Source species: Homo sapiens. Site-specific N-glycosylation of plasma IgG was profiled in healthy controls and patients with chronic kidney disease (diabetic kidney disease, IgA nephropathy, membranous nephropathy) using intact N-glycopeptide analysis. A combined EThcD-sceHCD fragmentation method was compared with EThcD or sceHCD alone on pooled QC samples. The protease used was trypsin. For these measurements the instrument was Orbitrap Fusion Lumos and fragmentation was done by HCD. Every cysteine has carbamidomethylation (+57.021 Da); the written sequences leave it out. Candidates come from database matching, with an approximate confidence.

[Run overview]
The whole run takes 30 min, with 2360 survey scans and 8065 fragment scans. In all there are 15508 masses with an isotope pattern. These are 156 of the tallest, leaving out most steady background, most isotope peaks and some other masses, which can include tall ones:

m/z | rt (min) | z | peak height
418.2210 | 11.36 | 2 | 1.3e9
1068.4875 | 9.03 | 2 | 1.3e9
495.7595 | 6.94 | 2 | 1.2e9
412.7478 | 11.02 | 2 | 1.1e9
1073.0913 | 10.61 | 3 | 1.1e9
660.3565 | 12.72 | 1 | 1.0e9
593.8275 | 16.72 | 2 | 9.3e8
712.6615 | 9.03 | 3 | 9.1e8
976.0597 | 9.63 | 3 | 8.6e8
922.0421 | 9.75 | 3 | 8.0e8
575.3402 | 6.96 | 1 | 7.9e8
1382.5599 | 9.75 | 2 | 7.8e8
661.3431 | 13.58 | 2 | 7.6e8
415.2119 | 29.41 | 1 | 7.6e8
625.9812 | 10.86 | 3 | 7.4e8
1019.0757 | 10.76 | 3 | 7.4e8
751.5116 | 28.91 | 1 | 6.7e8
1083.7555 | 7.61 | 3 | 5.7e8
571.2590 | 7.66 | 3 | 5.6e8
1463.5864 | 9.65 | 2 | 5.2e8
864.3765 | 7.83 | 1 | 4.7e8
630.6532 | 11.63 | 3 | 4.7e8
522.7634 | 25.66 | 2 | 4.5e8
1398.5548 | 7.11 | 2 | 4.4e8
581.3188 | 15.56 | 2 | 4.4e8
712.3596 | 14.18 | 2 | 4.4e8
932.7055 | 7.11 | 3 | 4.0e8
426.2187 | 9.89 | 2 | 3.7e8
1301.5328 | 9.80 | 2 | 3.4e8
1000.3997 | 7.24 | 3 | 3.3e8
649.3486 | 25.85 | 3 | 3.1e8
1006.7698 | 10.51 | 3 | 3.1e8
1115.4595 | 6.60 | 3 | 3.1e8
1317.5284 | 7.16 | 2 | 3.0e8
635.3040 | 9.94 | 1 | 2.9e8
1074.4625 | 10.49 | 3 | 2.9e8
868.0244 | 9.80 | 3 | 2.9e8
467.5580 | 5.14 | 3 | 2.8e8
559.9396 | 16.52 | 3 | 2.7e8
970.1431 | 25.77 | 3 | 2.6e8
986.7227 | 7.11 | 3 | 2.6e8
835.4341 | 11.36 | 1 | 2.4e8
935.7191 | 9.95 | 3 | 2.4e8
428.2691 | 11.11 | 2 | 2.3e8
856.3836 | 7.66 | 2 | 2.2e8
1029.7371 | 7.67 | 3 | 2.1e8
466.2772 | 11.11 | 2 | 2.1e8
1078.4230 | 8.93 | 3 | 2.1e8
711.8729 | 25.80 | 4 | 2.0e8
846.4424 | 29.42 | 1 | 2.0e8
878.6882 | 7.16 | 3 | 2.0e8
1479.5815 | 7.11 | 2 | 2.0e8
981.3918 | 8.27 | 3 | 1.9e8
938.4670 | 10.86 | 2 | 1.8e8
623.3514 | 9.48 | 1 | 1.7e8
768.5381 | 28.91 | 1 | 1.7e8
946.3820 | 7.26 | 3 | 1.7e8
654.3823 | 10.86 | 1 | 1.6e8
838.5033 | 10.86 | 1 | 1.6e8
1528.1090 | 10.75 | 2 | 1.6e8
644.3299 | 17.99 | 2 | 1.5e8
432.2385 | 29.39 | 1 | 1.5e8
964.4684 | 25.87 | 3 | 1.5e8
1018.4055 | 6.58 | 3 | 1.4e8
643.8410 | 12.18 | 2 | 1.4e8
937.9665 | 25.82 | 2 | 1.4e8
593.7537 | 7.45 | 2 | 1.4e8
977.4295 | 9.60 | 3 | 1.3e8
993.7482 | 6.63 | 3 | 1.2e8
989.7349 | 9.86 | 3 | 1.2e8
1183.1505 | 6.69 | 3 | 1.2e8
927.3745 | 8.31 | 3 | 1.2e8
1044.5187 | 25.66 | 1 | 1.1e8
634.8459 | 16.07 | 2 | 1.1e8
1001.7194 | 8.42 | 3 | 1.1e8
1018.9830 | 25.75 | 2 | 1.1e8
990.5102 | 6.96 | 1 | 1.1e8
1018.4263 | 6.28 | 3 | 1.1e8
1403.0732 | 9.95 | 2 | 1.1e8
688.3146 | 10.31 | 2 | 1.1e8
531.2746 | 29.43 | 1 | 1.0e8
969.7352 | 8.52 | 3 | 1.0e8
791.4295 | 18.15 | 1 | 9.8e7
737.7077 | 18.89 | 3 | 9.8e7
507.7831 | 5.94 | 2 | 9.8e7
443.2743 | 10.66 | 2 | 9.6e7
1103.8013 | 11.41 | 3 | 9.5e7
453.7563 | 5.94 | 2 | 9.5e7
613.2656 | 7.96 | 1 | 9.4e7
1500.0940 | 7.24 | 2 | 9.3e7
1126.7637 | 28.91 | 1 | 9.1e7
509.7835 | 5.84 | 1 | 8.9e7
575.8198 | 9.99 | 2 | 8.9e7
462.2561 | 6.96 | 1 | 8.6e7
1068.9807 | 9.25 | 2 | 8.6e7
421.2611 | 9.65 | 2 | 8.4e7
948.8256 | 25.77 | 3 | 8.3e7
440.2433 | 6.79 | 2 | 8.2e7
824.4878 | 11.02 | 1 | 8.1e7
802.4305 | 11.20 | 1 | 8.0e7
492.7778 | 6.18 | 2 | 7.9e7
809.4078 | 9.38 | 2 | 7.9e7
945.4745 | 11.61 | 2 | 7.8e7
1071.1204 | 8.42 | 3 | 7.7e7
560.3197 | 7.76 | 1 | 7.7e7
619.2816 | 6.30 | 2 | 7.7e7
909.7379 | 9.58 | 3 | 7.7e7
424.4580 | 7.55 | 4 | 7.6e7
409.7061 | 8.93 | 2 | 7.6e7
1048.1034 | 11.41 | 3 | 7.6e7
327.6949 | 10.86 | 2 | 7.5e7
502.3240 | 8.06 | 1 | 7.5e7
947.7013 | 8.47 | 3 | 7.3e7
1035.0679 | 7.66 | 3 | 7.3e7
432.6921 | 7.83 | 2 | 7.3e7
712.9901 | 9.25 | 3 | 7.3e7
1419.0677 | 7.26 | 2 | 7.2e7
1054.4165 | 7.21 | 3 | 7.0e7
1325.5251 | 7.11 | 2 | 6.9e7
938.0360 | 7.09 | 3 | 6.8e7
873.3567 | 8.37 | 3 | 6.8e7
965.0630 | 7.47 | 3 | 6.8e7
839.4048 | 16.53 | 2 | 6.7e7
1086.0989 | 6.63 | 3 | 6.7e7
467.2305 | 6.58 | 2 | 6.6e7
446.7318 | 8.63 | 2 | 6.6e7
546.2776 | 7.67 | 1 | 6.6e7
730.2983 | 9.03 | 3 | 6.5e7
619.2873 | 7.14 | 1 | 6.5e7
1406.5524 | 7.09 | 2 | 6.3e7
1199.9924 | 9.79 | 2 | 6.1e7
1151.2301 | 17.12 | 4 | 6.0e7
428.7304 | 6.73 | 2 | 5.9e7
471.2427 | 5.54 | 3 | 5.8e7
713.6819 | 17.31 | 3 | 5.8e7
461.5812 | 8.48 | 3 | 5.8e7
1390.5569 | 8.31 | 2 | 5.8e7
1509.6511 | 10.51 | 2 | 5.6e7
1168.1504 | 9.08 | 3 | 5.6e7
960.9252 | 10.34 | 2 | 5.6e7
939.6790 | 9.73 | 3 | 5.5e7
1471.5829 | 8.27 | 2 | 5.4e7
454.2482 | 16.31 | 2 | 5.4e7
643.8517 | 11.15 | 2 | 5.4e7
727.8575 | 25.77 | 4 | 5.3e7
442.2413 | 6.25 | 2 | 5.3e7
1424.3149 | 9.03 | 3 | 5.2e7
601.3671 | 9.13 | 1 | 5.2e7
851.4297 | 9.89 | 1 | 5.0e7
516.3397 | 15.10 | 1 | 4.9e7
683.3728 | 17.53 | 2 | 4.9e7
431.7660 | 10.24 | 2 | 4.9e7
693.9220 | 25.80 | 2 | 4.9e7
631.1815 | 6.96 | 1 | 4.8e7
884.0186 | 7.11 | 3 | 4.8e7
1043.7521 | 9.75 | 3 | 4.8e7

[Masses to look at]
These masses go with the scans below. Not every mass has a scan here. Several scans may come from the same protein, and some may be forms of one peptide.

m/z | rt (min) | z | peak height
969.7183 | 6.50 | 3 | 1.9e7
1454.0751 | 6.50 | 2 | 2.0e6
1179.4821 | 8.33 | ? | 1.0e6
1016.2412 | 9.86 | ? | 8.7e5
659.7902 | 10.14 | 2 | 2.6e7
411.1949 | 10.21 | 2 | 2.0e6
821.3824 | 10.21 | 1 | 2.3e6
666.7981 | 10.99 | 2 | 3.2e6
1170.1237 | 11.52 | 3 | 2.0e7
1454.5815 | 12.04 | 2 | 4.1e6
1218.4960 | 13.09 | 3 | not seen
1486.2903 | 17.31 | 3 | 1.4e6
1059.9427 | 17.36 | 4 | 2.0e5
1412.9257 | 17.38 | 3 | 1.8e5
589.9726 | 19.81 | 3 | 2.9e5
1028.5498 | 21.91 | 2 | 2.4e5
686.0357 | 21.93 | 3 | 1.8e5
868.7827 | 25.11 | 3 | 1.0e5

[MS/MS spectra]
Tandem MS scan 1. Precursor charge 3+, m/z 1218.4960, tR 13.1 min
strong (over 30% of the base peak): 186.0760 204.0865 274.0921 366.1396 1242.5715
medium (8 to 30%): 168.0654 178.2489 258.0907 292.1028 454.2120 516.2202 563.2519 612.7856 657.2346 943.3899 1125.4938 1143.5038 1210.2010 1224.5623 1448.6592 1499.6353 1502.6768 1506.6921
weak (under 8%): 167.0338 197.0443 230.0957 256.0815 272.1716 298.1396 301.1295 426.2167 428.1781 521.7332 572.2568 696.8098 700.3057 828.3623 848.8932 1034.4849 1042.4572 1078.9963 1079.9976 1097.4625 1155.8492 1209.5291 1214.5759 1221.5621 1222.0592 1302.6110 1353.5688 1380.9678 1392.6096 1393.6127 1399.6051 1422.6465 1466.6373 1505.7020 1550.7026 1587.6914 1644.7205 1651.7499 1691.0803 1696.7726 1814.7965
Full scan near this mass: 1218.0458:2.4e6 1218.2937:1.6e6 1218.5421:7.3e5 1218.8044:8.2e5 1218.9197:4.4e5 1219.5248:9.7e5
Call: unknown

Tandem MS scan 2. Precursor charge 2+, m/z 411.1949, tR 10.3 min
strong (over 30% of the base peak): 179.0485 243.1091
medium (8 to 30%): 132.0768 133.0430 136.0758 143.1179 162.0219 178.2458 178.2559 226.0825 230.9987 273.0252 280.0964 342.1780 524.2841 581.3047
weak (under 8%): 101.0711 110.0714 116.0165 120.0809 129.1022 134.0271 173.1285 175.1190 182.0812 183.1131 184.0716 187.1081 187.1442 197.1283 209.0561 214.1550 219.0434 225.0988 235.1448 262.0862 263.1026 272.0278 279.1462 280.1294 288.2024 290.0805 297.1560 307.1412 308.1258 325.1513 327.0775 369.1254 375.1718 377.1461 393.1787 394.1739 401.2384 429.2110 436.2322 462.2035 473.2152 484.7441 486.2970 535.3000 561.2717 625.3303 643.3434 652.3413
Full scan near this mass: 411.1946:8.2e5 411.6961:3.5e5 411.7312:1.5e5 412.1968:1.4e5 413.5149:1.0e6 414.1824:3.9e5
Call: NQVSLTC (0.98)
Source protein: Immunoglobulin gamma-1 heavy chain (P0DOX5) (or a close relative)
Fragment assignments: 101.07 [Imm-Q] | 133.04 [Imm-C(cam)] | 179.05 [y1] | 187.11 [int(VS)] | 225.10 [b2-H2O] | 226.08 [b2-NH3] | 243.11 [b2] | 262.09 [y2-H2O] | 280.10 [y2] | 325.15 [b3-NH3] | 342.18 [b3] | 375.17 [y3-H2O] | 393.18 [y3] | 401.24 [int(VSLT)] | 429.21 [b4] | 462.20 [y4-H2O] | 524.28 [b5-H2O] | 561.27 [y5-H2O] | 625.33 [b6-H2O] | 643.34 [b6]

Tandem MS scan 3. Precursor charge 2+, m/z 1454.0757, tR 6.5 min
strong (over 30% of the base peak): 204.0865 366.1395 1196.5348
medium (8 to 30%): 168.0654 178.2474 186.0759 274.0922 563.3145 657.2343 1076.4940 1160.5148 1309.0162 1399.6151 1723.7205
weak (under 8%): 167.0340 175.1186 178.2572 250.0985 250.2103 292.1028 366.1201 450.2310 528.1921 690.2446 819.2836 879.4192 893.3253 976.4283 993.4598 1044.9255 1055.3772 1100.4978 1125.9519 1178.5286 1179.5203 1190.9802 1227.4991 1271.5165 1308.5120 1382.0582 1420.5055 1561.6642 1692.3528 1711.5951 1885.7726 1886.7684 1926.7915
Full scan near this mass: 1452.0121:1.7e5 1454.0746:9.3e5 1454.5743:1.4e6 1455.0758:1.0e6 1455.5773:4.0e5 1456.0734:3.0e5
Call: N[Glycan:HexNAc4Hex5NeuAc1]NSDISSTR (0.90)
Source protein: Immunoglobulin heavy constant mu (IGHM, P01871)
Fragment assignments: 168.07 [oxonium HexNAc-2H2O] | 175.12 [y1] | 186.08 [oxonium HexNAc-H2O] | 204.09 [oxonium HexNAc] | 274.09 [oxonium NeuAc-H2O] | 292.10 [oxonium NeuAc] | 366.14 [oxonium HexHexNAc] | 450.23 [y4] | 528.19 [oxonium Hex2HexNAc] | 563.31 [y5] | 657.23 [oxonium HexHexNAcNeuAc] | 879.42 [y8] | 993.46 [Y0] | 1196.53 [Y1] | 1399.62 [Y2] | 1561.66 [Y3] | 1723.72 [Y4] | 1885.77 [Y5] | 1886.77 [Y5+i]

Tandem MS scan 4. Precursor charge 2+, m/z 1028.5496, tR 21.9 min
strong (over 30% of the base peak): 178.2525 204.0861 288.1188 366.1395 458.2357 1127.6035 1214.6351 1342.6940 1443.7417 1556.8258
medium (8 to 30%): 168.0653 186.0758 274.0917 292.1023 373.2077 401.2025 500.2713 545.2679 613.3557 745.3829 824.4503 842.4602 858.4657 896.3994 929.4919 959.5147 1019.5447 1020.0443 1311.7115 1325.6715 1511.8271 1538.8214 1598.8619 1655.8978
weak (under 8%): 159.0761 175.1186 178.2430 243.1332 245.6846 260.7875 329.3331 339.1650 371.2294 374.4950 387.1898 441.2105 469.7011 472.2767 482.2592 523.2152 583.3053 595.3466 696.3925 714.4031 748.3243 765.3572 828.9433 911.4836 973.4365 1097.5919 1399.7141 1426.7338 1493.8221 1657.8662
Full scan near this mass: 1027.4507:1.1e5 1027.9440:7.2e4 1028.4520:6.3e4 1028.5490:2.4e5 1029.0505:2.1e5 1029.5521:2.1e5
Call: TGEIVLTQSPATLSLSPGER (0.99)
Source protein: Immunoglobulin kappa variable 3D-11 (IGKV3D-11, A0A0A0MRZ8) (or a close relative)
Fragment assignments: 159.08 [b2] | 175.12 [y1] | 243.13 [int(EI)] | 288.12 [b3] | 373.21 [a4] | 401.20 [b4] | 441.21 [y4-NH3] | 458.24 [y4] | 472.28 [a5] | 482.26 [b5-H2O] | 500.27 [b5] | 545.27 [y5] | 595.35 [b6-H2O] | 613.36 [b6] | 696.39 [b7-H2O] | 714.40 [b7] | 745.38 [y7] | 824.45 [b8-H2O] | 842.46 [b8] | 858.47 [y8] | 911.48 [b9-H2O] | 929.49 [b9] | 959.51 [y9] | 1019.54 [precursor-H2O^2] | 1020.04 [precursor-NH3^2] | 1097.59 [b11] | 1127.60 [y11] | 1214.64 [y12] | 1311.71 [b13] | 1325.67 [y13-NH3] | 1342.69 [y13] | 1443.74 [y14] | 1493.82 [b15-H2O] | 1511.83 [b15] | 1538.82 [y15-H2O] | 1556.83 [y15] | 1598.86 [b16] | 1655.90 [y16]

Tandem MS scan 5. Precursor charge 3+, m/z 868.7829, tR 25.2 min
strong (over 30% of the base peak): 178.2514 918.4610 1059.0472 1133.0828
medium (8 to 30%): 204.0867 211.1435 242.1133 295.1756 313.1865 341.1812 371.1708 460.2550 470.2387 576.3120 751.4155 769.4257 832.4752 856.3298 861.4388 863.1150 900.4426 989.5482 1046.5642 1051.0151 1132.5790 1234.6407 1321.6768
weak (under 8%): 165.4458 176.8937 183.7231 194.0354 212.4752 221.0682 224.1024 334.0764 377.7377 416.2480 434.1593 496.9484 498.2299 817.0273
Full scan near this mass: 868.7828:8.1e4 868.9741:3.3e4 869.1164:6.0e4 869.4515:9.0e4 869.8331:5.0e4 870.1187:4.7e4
Call: GPSVFPLAPCSR[Methyl]STSGGTAALGCLVK (0.35); anything else (0.65)
Source protein: Immunoglobulin heavy constant gamma 3 (IGHG3, P01860), if the peptide is right
Fragment assignments: 211.14 [int(PL)] | 224.10 [b3-H2O] | 242.11 [b3] | 313.19 [a4] | 341.18 [b4] | 416.25 [y8^2] | 470.24 [b5-H2O] | 576.31 [y5] | 751.42 [b8-H2O] | 769.43 [b8] | 863.12 [precursor-NH3^3] | 918.46 [y18^2] | 989.55 [y10] | 1046.56 [y11] | 1059.05 [y21^2] | 1132.58 [y22^2] | 1133.08 [y22^2+i] | 1234.64 [y13] | 1321.68 [y14]

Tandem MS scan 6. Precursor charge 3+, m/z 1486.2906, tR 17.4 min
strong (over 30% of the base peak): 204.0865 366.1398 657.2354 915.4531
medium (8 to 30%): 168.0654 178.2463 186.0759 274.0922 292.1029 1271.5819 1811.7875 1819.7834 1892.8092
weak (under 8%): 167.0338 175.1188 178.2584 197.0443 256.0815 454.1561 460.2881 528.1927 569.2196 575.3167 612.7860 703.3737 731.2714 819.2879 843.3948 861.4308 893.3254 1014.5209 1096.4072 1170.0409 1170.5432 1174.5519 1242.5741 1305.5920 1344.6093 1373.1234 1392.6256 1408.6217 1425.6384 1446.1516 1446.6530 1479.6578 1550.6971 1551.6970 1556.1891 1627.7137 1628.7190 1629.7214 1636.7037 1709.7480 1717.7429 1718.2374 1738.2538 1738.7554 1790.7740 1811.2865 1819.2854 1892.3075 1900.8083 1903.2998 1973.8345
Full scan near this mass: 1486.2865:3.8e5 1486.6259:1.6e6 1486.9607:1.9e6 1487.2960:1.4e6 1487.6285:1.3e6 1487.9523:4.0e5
Call: GLTFQQNASSMCVPDQDTAIR, glycosylated (about 2118 Da of glycan, composition uncertain) (0.90)
Source protein: Immunoglobulin heavy constant mu (IGHM, P01871) (or a close relative)
Fragment assignments: 168.07 [oxonium HexNAc-2H2O] | 175.12 [y1] | 186.08 [oxonium HexNAc-H2O] | 204.09 [oxonium HexNAc] | 366.14 [oxonium HexHexNAc] | 460.29 [y4] | 528.19 [oxonium Hex2HexNAc] | 575.32 [y5] | 703.37 [y6] | 843.39 [b8-NH3] | 915.45 [y8] | 1014.52 [y9] | 1170.04 [Y0^2] | 1170.54 [Y0^2+i] | 1174.55 [y10] | 1271.58 [Y1^2] | 1305.59 [y11] | 1344.61 [Y1+Fuc^2] | 1373.12 [Y2^2] | 1392.63 [y12] | 1446.15 [Y2+Fuc^2] | 1446.65 [Y2+Fuc^2+i] | 1479.66 [y13] | 1550.70 [y14] | 1551.70 [y14+i] | 1636.70 [b15]

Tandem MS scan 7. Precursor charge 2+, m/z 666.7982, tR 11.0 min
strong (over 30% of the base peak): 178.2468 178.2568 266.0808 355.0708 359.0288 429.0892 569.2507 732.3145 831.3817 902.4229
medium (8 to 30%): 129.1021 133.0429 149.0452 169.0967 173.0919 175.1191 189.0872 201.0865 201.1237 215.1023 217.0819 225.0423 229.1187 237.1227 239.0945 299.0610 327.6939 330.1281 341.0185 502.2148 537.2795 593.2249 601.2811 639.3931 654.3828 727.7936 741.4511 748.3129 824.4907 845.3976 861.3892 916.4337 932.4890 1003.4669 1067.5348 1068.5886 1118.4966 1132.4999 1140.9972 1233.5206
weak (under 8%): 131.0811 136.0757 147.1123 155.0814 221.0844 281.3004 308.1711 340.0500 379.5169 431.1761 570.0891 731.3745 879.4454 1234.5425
Call: unassigned

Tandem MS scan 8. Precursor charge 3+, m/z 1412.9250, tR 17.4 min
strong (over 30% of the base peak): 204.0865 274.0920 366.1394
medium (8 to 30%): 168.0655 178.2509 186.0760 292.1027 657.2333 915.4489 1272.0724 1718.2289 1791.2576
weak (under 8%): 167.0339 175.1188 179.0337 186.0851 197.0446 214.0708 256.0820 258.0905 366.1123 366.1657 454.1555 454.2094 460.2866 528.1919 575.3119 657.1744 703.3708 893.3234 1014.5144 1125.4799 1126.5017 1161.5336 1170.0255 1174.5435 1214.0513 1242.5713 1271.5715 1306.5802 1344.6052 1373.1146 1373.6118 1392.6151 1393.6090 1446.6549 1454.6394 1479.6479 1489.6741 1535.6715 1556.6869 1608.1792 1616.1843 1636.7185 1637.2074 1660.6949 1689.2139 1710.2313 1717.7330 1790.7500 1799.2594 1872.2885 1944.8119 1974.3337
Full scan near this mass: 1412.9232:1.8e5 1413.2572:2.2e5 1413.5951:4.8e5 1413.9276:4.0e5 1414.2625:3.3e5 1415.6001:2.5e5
Call: GLTFQQN[Glycan:HexNAc4Hex4Fuc1NeuAc1]ASSMCVPDQDTAIR (0.90)
Source protein: Immunoglobulin heavy constant mu (IGHM, P01871) (or a close relative)
Fragment assignments: 168.07 [oxonium HexNAc-2H2O] | 175.12 [y1] | 186.08 [oxonium HexNAc-H2O] | 186.09 [int(NA)] | 204.09 [oxonium HexNAc] | 274.09 [oxonium NeuAc-H2O] | 292.10 [oxonium NeuAc] | 366.14 [oxonium HexHexNAc] | 460.29 [y4] | 528.19 [oxonium Hex2HexNAc] | 575.31 [y5] | 657.23 [oxonium HexHexNAcNeuAc] | 703.37 [y6] | 915.45 [y8] | 1014.51 [y9] | 1170.03 [Y0^2] | 1174.54 [y10] | 1271.57 [Y1^2] | 1272.07 [Y1^2+i] | 1344.61 [Y1+Fuc^2] | 1373.11 [Y2^2] | 1373.61 [Y2^2+i] | 1392.62 [y12] | 1479.65 [y13] | 1616.18 [Y5^2] | 1636.72 [b15]

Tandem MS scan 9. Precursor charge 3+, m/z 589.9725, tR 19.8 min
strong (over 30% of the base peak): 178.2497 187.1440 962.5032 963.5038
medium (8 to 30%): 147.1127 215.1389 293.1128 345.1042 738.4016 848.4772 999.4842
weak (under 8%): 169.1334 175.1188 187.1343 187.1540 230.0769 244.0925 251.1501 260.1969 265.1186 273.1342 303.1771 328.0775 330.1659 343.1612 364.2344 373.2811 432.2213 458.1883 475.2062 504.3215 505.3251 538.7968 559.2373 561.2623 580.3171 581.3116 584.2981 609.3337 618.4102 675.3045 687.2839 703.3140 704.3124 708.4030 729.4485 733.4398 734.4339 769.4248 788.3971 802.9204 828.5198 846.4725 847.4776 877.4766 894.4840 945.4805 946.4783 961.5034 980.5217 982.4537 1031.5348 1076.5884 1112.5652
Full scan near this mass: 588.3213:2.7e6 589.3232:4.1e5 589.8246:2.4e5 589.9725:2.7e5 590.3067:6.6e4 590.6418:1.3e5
Call: YEILHLPNLNEEQR (0.99)
Source protein: Immunoglobulin G-binding protein A (spa, P38507, Staphylococcus aureus), a common contaminant
Fragment assignments: 175.12 [y1] | 244.09 [int(NE)] | 251.15 [int(LH)] | 265.12 [a2] | 293.11 [b2] | 303.18 [y2] | 364.23 [int(ILH)] | 432.22 [y3] | 538.80 [b9-NH3^2] | 561.26 [y4] | 584.30 [precursor-NH3^3] | 675.30 [y5] | 738.40 [y12^2] | 769.42 [b6] | 802.92 [y13^2] | 962.50 [b8-H2O] | 980.52 [b8] | 982.45 [y8-NH3] | 999.48 [y8] | 1112.57 [y9]

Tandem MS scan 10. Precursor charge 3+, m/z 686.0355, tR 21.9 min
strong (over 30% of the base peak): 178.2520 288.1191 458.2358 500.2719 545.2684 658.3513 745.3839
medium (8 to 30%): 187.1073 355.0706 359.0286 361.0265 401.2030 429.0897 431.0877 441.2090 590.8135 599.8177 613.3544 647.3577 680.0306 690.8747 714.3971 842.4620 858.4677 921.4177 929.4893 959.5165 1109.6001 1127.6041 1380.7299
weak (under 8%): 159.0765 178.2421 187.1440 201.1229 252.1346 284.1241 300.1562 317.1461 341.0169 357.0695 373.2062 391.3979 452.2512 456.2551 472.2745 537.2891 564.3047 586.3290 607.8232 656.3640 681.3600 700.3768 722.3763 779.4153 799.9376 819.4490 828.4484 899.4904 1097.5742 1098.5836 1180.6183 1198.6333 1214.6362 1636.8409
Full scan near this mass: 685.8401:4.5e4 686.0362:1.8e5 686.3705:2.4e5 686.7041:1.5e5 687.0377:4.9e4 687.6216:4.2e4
The same neutral mass as scan 4, in a different charge state and at about the same time. The peaks in common include scan 4's b11, y4, y5, y7, y8, y9, y11 and y12.
Call: TGEIVLTQSPATLSLSPGER (0.99)
Source protein: Immunoglobulin kappa variable 3D-11 (IGKV3D-11, A0A0A0MRZ8) (or a close relative)
Fragment assignments: 159.08 [b2] | 201.12 [int(LS)] | 284.12 [int(PGE)] | 288.12 [b3] | 300.16 [int(GEI)] | 317.15 [int(TQS)] | 373.21 [a4] | 401.20 [b4] | 441.21 [y4-NH3] | 458.24 [y4] | 472.27 [a5] | 500.27 [b5] | 545.27 [y5] | 564.30 [y11^2] | 607.82 [y12^2] | 613.35 [b6] | 658.35 [y6] | 680.03 [precursor-H2O^3] | 714.40 [b7] | 722.38 [y14^2] | 745.38 [y7] | 819.45 [y16-H2O^2] | 828.45 [y16^2] | 842.46 [b8] | 858.47 [y8] | 929.49 [b9] | 959.52 [y9] | 1097.57 [b11] | 1109.60 [y11-H2O] | 1127.60 [y11] | 1180.62 [b12-H2O] | 1198.63 [b12] | 1214.64 [y12] | 1380.73 [b14-H2O]

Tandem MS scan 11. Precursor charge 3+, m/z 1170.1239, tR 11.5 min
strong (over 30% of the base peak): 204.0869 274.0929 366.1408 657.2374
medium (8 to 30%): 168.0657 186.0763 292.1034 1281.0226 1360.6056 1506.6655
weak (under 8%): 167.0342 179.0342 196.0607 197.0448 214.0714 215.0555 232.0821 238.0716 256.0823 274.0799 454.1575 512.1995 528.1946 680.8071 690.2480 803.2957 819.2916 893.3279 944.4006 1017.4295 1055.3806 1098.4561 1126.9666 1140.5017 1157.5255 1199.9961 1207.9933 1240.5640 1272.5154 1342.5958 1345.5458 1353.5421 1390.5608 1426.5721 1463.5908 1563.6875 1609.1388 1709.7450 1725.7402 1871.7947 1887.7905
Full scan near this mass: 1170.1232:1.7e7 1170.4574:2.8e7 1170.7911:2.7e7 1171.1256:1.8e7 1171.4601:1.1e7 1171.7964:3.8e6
Call: no reliable match

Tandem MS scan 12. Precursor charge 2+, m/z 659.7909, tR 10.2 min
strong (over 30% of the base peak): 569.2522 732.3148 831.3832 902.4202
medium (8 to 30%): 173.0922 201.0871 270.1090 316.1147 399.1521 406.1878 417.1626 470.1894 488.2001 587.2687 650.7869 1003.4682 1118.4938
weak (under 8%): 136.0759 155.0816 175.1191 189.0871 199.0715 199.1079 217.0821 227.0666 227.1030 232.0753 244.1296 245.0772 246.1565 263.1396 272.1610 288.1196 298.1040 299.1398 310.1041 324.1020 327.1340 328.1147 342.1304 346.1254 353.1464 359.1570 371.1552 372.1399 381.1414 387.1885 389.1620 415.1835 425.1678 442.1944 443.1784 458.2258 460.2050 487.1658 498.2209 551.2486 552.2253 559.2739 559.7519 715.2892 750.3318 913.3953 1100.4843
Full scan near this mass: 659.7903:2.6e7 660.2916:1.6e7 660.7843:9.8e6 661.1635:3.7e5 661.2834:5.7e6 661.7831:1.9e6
Call: AEDTAVYYCAR (0.99)
Source protein: Immunoglobulin alpha-2 heavy chain (P0DOX2) (or a close relative)
Fragment assignments: 136.08 [Imm-Y] | 173.09 [a2] | 175.12 [y1] | 189.09 [int(DT-CO)] | 199.07 [int(DT-H2O)] | 201.09 [b2] | 217.08 [int(DT)] | 227.07 [int(ED-H2O)] | 232.08 [int(CA)] | 245.08 [int(ED)] | 246.16 [y2] | 263.14 [int(VY)] | 272.16 [int(TAV)] | 288.12 [a3] | 298.10 [b3-H2O] | 299.14 [int(YY-CO)] | 316.11 [b3] | 324.10 [int(YC)] | 327.13 [int(YY)] | 328.11 [int(EDT-H2O)] | 346.13 [int(EDT)] | 387.19 [int(DTAV)] | 389.16 [y3-NH3] | 399.15 [b4-H2O] | 406.19 [y3] | 417.16 [b4] | 460.21 [a5] | 470.19 [b5-H2O] | 487.17 [int(YYC)] | 488.20 [b5] | 552.23 [y4-NH3] | 559.27 [a6] | 559.75 [y9^2] | 569.25 [y4] | 587.27 [b6] | 650.79 [precursor-H2O^2] | 715.29 [y5-NH3] | 732.31 [y5] | 750.33 [b7] | 831.38 [y6] | 902.42 [y7] | 913.40 [b8] | 1003.47 [y8] | 1100.48 [y9-H2O] | 1118.49 [y9]

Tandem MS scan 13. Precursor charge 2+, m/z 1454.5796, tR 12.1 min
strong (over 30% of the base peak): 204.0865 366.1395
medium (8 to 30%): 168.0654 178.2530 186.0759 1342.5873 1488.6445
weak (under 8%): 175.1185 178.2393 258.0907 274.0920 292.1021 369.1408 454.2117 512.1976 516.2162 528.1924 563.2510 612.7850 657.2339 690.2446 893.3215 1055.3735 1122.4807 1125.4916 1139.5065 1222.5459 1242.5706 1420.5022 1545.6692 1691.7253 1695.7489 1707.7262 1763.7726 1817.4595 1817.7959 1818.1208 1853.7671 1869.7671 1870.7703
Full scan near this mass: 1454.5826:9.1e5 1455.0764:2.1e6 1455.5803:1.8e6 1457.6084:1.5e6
Call: unknown

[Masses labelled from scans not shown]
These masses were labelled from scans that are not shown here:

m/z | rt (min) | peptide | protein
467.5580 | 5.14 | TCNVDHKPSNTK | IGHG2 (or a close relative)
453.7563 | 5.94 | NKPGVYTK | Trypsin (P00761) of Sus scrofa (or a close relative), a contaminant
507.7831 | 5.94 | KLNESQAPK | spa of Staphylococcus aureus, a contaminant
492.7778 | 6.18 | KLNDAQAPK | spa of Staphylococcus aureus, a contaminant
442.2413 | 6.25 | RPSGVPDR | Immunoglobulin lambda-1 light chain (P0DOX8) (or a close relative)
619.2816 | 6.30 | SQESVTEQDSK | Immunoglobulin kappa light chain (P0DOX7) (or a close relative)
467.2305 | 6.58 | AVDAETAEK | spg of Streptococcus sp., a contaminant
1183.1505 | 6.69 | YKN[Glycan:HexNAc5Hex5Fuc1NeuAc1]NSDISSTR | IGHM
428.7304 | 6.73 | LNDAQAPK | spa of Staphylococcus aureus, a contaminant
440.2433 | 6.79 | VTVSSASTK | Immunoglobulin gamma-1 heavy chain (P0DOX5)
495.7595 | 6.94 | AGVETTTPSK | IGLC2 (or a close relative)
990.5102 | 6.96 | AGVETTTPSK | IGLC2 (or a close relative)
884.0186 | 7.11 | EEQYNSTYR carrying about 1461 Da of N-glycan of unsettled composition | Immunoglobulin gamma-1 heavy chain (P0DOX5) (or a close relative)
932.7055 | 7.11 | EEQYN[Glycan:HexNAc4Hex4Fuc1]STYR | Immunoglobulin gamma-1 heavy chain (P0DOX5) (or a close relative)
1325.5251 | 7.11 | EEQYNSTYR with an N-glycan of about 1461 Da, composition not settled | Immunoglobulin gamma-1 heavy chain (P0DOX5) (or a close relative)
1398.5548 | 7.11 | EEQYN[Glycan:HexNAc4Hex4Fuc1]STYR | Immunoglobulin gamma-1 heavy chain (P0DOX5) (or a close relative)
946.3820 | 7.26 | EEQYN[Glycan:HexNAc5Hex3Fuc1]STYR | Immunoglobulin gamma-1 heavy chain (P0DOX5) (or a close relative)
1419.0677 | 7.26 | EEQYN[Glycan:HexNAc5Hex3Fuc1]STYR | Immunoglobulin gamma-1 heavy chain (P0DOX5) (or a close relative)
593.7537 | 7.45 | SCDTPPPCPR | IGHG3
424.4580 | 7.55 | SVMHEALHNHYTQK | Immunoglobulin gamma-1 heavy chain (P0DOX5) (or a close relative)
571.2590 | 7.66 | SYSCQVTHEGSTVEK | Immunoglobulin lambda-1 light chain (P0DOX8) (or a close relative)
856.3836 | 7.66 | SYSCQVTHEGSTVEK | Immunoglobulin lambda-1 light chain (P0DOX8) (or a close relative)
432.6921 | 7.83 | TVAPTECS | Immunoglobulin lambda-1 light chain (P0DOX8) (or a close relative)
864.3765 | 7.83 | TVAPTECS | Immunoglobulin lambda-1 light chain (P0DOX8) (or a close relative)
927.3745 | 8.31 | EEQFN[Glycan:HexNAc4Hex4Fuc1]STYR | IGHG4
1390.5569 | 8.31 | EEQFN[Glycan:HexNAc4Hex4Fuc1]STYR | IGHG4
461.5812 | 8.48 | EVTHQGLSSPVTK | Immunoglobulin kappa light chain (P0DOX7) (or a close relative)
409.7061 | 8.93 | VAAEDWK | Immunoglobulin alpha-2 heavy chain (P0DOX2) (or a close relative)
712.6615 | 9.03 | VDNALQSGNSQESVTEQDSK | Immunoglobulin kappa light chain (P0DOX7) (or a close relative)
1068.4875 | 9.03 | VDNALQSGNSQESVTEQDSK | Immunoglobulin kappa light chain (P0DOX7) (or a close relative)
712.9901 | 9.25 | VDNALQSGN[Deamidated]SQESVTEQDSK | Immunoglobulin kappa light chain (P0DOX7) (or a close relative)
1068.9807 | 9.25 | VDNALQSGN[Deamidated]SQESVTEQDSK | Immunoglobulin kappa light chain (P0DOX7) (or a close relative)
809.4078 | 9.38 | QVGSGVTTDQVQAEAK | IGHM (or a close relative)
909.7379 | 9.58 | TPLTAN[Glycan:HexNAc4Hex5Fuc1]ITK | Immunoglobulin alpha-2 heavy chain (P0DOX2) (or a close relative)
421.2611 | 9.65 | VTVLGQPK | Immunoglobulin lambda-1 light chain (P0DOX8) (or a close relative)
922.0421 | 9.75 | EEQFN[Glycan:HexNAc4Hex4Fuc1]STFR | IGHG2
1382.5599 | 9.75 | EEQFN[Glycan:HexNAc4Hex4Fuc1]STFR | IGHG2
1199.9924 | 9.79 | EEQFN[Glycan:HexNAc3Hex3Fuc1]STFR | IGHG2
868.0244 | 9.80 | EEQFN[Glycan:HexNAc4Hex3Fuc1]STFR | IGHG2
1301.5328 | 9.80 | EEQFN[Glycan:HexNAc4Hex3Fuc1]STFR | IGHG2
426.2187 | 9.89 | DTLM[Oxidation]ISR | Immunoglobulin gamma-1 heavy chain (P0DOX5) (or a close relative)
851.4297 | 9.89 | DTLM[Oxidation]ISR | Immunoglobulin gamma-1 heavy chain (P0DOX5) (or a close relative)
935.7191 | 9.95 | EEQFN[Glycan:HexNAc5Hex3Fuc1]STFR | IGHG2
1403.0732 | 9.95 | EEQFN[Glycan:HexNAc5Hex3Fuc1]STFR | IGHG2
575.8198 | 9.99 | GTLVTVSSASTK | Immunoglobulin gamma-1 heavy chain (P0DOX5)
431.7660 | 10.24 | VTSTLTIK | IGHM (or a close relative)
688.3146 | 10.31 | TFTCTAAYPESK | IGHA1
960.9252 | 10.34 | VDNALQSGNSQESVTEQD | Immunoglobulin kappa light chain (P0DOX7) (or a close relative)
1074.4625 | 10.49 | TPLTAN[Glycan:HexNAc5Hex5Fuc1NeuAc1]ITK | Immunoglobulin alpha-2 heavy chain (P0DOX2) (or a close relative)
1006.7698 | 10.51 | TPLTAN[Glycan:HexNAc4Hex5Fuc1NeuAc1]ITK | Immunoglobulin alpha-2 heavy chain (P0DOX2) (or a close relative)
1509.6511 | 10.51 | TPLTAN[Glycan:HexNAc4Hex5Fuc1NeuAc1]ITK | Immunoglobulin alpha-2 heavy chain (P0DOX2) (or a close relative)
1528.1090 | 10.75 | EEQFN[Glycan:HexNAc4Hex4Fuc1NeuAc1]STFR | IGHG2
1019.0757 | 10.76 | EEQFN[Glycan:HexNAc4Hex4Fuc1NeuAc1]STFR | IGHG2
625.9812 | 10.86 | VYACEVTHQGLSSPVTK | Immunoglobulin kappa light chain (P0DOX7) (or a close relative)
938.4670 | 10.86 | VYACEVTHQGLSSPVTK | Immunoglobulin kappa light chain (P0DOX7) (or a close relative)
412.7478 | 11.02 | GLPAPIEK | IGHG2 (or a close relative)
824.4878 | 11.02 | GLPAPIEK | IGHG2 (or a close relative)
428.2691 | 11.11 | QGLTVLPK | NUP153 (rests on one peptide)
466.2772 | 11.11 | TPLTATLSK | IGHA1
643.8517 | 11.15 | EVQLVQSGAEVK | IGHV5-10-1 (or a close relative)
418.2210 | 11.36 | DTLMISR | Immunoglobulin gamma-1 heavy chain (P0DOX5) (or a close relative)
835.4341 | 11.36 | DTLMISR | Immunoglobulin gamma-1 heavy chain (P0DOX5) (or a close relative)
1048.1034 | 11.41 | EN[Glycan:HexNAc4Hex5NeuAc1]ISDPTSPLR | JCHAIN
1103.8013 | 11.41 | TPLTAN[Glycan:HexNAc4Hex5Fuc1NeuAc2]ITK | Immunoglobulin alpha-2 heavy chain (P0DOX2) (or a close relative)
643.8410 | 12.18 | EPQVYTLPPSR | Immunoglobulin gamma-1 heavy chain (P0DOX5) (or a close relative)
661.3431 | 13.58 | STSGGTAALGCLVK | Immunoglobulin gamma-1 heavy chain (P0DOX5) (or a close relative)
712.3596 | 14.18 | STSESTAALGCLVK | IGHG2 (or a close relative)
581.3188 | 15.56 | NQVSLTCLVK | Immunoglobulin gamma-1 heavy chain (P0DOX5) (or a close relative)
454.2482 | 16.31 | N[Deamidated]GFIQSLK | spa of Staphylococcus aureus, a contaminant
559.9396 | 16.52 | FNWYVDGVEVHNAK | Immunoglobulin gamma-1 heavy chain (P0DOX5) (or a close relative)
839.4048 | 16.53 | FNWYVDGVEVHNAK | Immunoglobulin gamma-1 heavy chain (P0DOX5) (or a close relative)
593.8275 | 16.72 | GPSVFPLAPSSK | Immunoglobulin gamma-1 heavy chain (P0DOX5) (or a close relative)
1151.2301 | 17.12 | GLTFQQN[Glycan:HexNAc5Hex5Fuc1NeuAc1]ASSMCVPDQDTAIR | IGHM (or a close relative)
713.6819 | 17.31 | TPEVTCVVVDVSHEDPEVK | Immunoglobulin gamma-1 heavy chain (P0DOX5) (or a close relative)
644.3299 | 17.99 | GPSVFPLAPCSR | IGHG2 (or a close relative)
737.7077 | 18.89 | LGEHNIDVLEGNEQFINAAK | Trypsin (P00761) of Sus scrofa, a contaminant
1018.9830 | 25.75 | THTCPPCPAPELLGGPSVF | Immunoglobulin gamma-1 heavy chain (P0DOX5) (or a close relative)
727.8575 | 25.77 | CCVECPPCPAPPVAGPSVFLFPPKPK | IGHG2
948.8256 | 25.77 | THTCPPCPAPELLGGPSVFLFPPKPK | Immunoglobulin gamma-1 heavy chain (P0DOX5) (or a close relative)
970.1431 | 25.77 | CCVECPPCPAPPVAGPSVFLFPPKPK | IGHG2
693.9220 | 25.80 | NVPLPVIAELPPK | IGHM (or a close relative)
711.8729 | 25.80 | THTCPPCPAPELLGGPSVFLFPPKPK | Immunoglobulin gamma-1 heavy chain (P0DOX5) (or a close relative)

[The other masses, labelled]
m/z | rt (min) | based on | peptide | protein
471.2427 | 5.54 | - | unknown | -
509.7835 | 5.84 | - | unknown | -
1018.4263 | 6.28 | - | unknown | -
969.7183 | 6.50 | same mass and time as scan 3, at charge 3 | N[Glycan:HexNAc4Hex5NeuAc1]NSDISSTR | IGHM
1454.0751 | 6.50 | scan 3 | N[Glycan:HexNAc4Hex5NeuAc1]NSDISSTR | IGHM
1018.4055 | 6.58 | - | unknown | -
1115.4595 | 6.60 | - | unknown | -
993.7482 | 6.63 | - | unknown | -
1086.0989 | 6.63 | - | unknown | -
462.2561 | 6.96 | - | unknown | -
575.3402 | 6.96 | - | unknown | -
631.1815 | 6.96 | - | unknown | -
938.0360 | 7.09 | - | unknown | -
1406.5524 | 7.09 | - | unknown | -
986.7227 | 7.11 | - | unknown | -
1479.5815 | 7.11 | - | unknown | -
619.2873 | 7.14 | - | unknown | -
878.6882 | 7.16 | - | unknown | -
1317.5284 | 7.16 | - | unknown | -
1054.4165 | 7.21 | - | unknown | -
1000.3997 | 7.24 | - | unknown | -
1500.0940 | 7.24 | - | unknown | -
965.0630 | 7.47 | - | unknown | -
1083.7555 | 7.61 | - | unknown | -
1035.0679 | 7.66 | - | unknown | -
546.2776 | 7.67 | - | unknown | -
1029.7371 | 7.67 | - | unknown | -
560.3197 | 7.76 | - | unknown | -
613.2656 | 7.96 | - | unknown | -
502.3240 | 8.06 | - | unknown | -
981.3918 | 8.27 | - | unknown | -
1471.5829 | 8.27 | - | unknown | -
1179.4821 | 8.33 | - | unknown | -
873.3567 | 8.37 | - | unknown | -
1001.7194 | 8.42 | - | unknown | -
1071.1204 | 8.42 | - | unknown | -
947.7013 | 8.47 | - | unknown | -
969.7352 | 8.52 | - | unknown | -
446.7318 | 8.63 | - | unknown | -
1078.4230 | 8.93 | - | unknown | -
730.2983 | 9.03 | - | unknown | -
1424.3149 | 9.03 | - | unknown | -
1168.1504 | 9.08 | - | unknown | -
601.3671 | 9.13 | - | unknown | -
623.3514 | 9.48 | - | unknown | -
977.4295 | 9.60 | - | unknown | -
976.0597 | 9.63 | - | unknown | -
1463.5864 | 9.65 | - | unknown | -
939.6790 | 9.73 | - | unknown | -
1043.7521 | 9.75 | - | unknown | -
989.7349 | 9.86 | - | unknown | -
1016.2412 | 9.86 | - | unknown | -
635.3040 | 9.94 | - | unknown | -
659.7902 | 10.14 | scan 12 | AEDTAVYYCAR | Immunoglobulin alpha-2 heavy chain (P0DOX2) (or a close relative)
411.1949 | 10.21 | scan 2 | NQVSLTC | Immunoglobulin gamma-1 heavy chain (P0DOX5) (or a close relative)
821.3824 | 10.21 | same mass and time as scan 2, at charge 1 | NQVSLTC | Immunoglobulin gamma-1 heavy chain (P0DOX5) (or a close relative)
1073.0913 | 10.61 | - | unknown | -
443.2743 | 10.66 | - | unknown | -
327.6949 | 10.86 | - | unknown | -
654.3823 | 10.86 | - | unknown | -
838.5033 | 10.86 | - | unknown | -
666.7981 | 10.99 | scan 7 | unknown | -
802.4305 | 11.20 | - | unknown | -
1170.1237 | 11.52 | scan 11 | unknown | -
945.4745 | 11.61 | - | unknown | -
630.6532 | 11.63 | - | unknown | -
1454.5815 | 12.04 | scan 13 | unknown | -
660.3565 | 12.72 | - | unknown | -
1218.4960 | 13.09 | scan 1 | unknown | -
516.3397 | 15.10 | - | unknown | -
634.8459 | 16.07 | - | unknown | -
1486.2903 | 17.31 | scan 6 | GLTFQQNASSMCVPDQDTAIR with an N-glycan of about 2118 Da, composition not settled | IGHM (or a close relative)
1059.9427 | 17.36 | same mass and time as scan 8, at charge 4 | GLTFQQN[Glycan:HexNAc4Hex4Fuc1NeuAc1]ASSMCVPDQDTAIR | IGHM (or a close relative)
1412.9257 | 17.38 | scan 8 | GLTFQQN[Glycan:HexNAc4Hex4Fuc1NeuAc1]ASSMCVPDQDTAIR | IGHM (or a close relative)
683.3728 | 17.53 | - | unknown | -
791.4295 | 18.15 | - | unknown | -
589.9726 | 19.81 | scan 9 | YEILHLPNLNEEQR | spa of Staphylococcus aureus, a contaminant
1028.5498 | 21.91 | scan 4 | TGEIVLTQSPATLSLSPGER | IGKV3D-11 (or a close relative)
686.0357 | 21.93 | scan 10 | TGEIVLTQSPATLSLSPGER | IGKV3D-11 (or a close relative)
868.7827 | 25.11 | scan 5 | GPSVFPLAPCSR[Methyl]STSGGTAALGCLVK (only a guess) | IGHG3, if the peptide is right
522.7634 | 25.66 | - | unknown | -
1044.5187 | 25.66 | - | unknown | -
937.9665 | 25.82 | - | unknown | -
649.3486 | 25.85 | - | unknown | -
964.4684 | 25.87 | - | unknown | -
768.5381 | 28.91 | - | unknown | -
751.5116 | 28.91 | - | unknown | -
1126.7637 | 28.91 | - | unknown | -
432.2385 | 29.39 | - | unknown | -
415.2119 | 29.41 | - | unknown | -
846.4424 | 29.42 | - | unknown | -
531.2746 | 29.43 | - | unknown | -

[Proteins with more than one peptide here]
- Scans 3, 6 and 8: 2 peptides of Immunoglobulin heavy constant mu (IGHM, P01871). These scans cover residues 46-54 and 203-223 of its 474 residues. 1 of the peptides could also come from a close relative.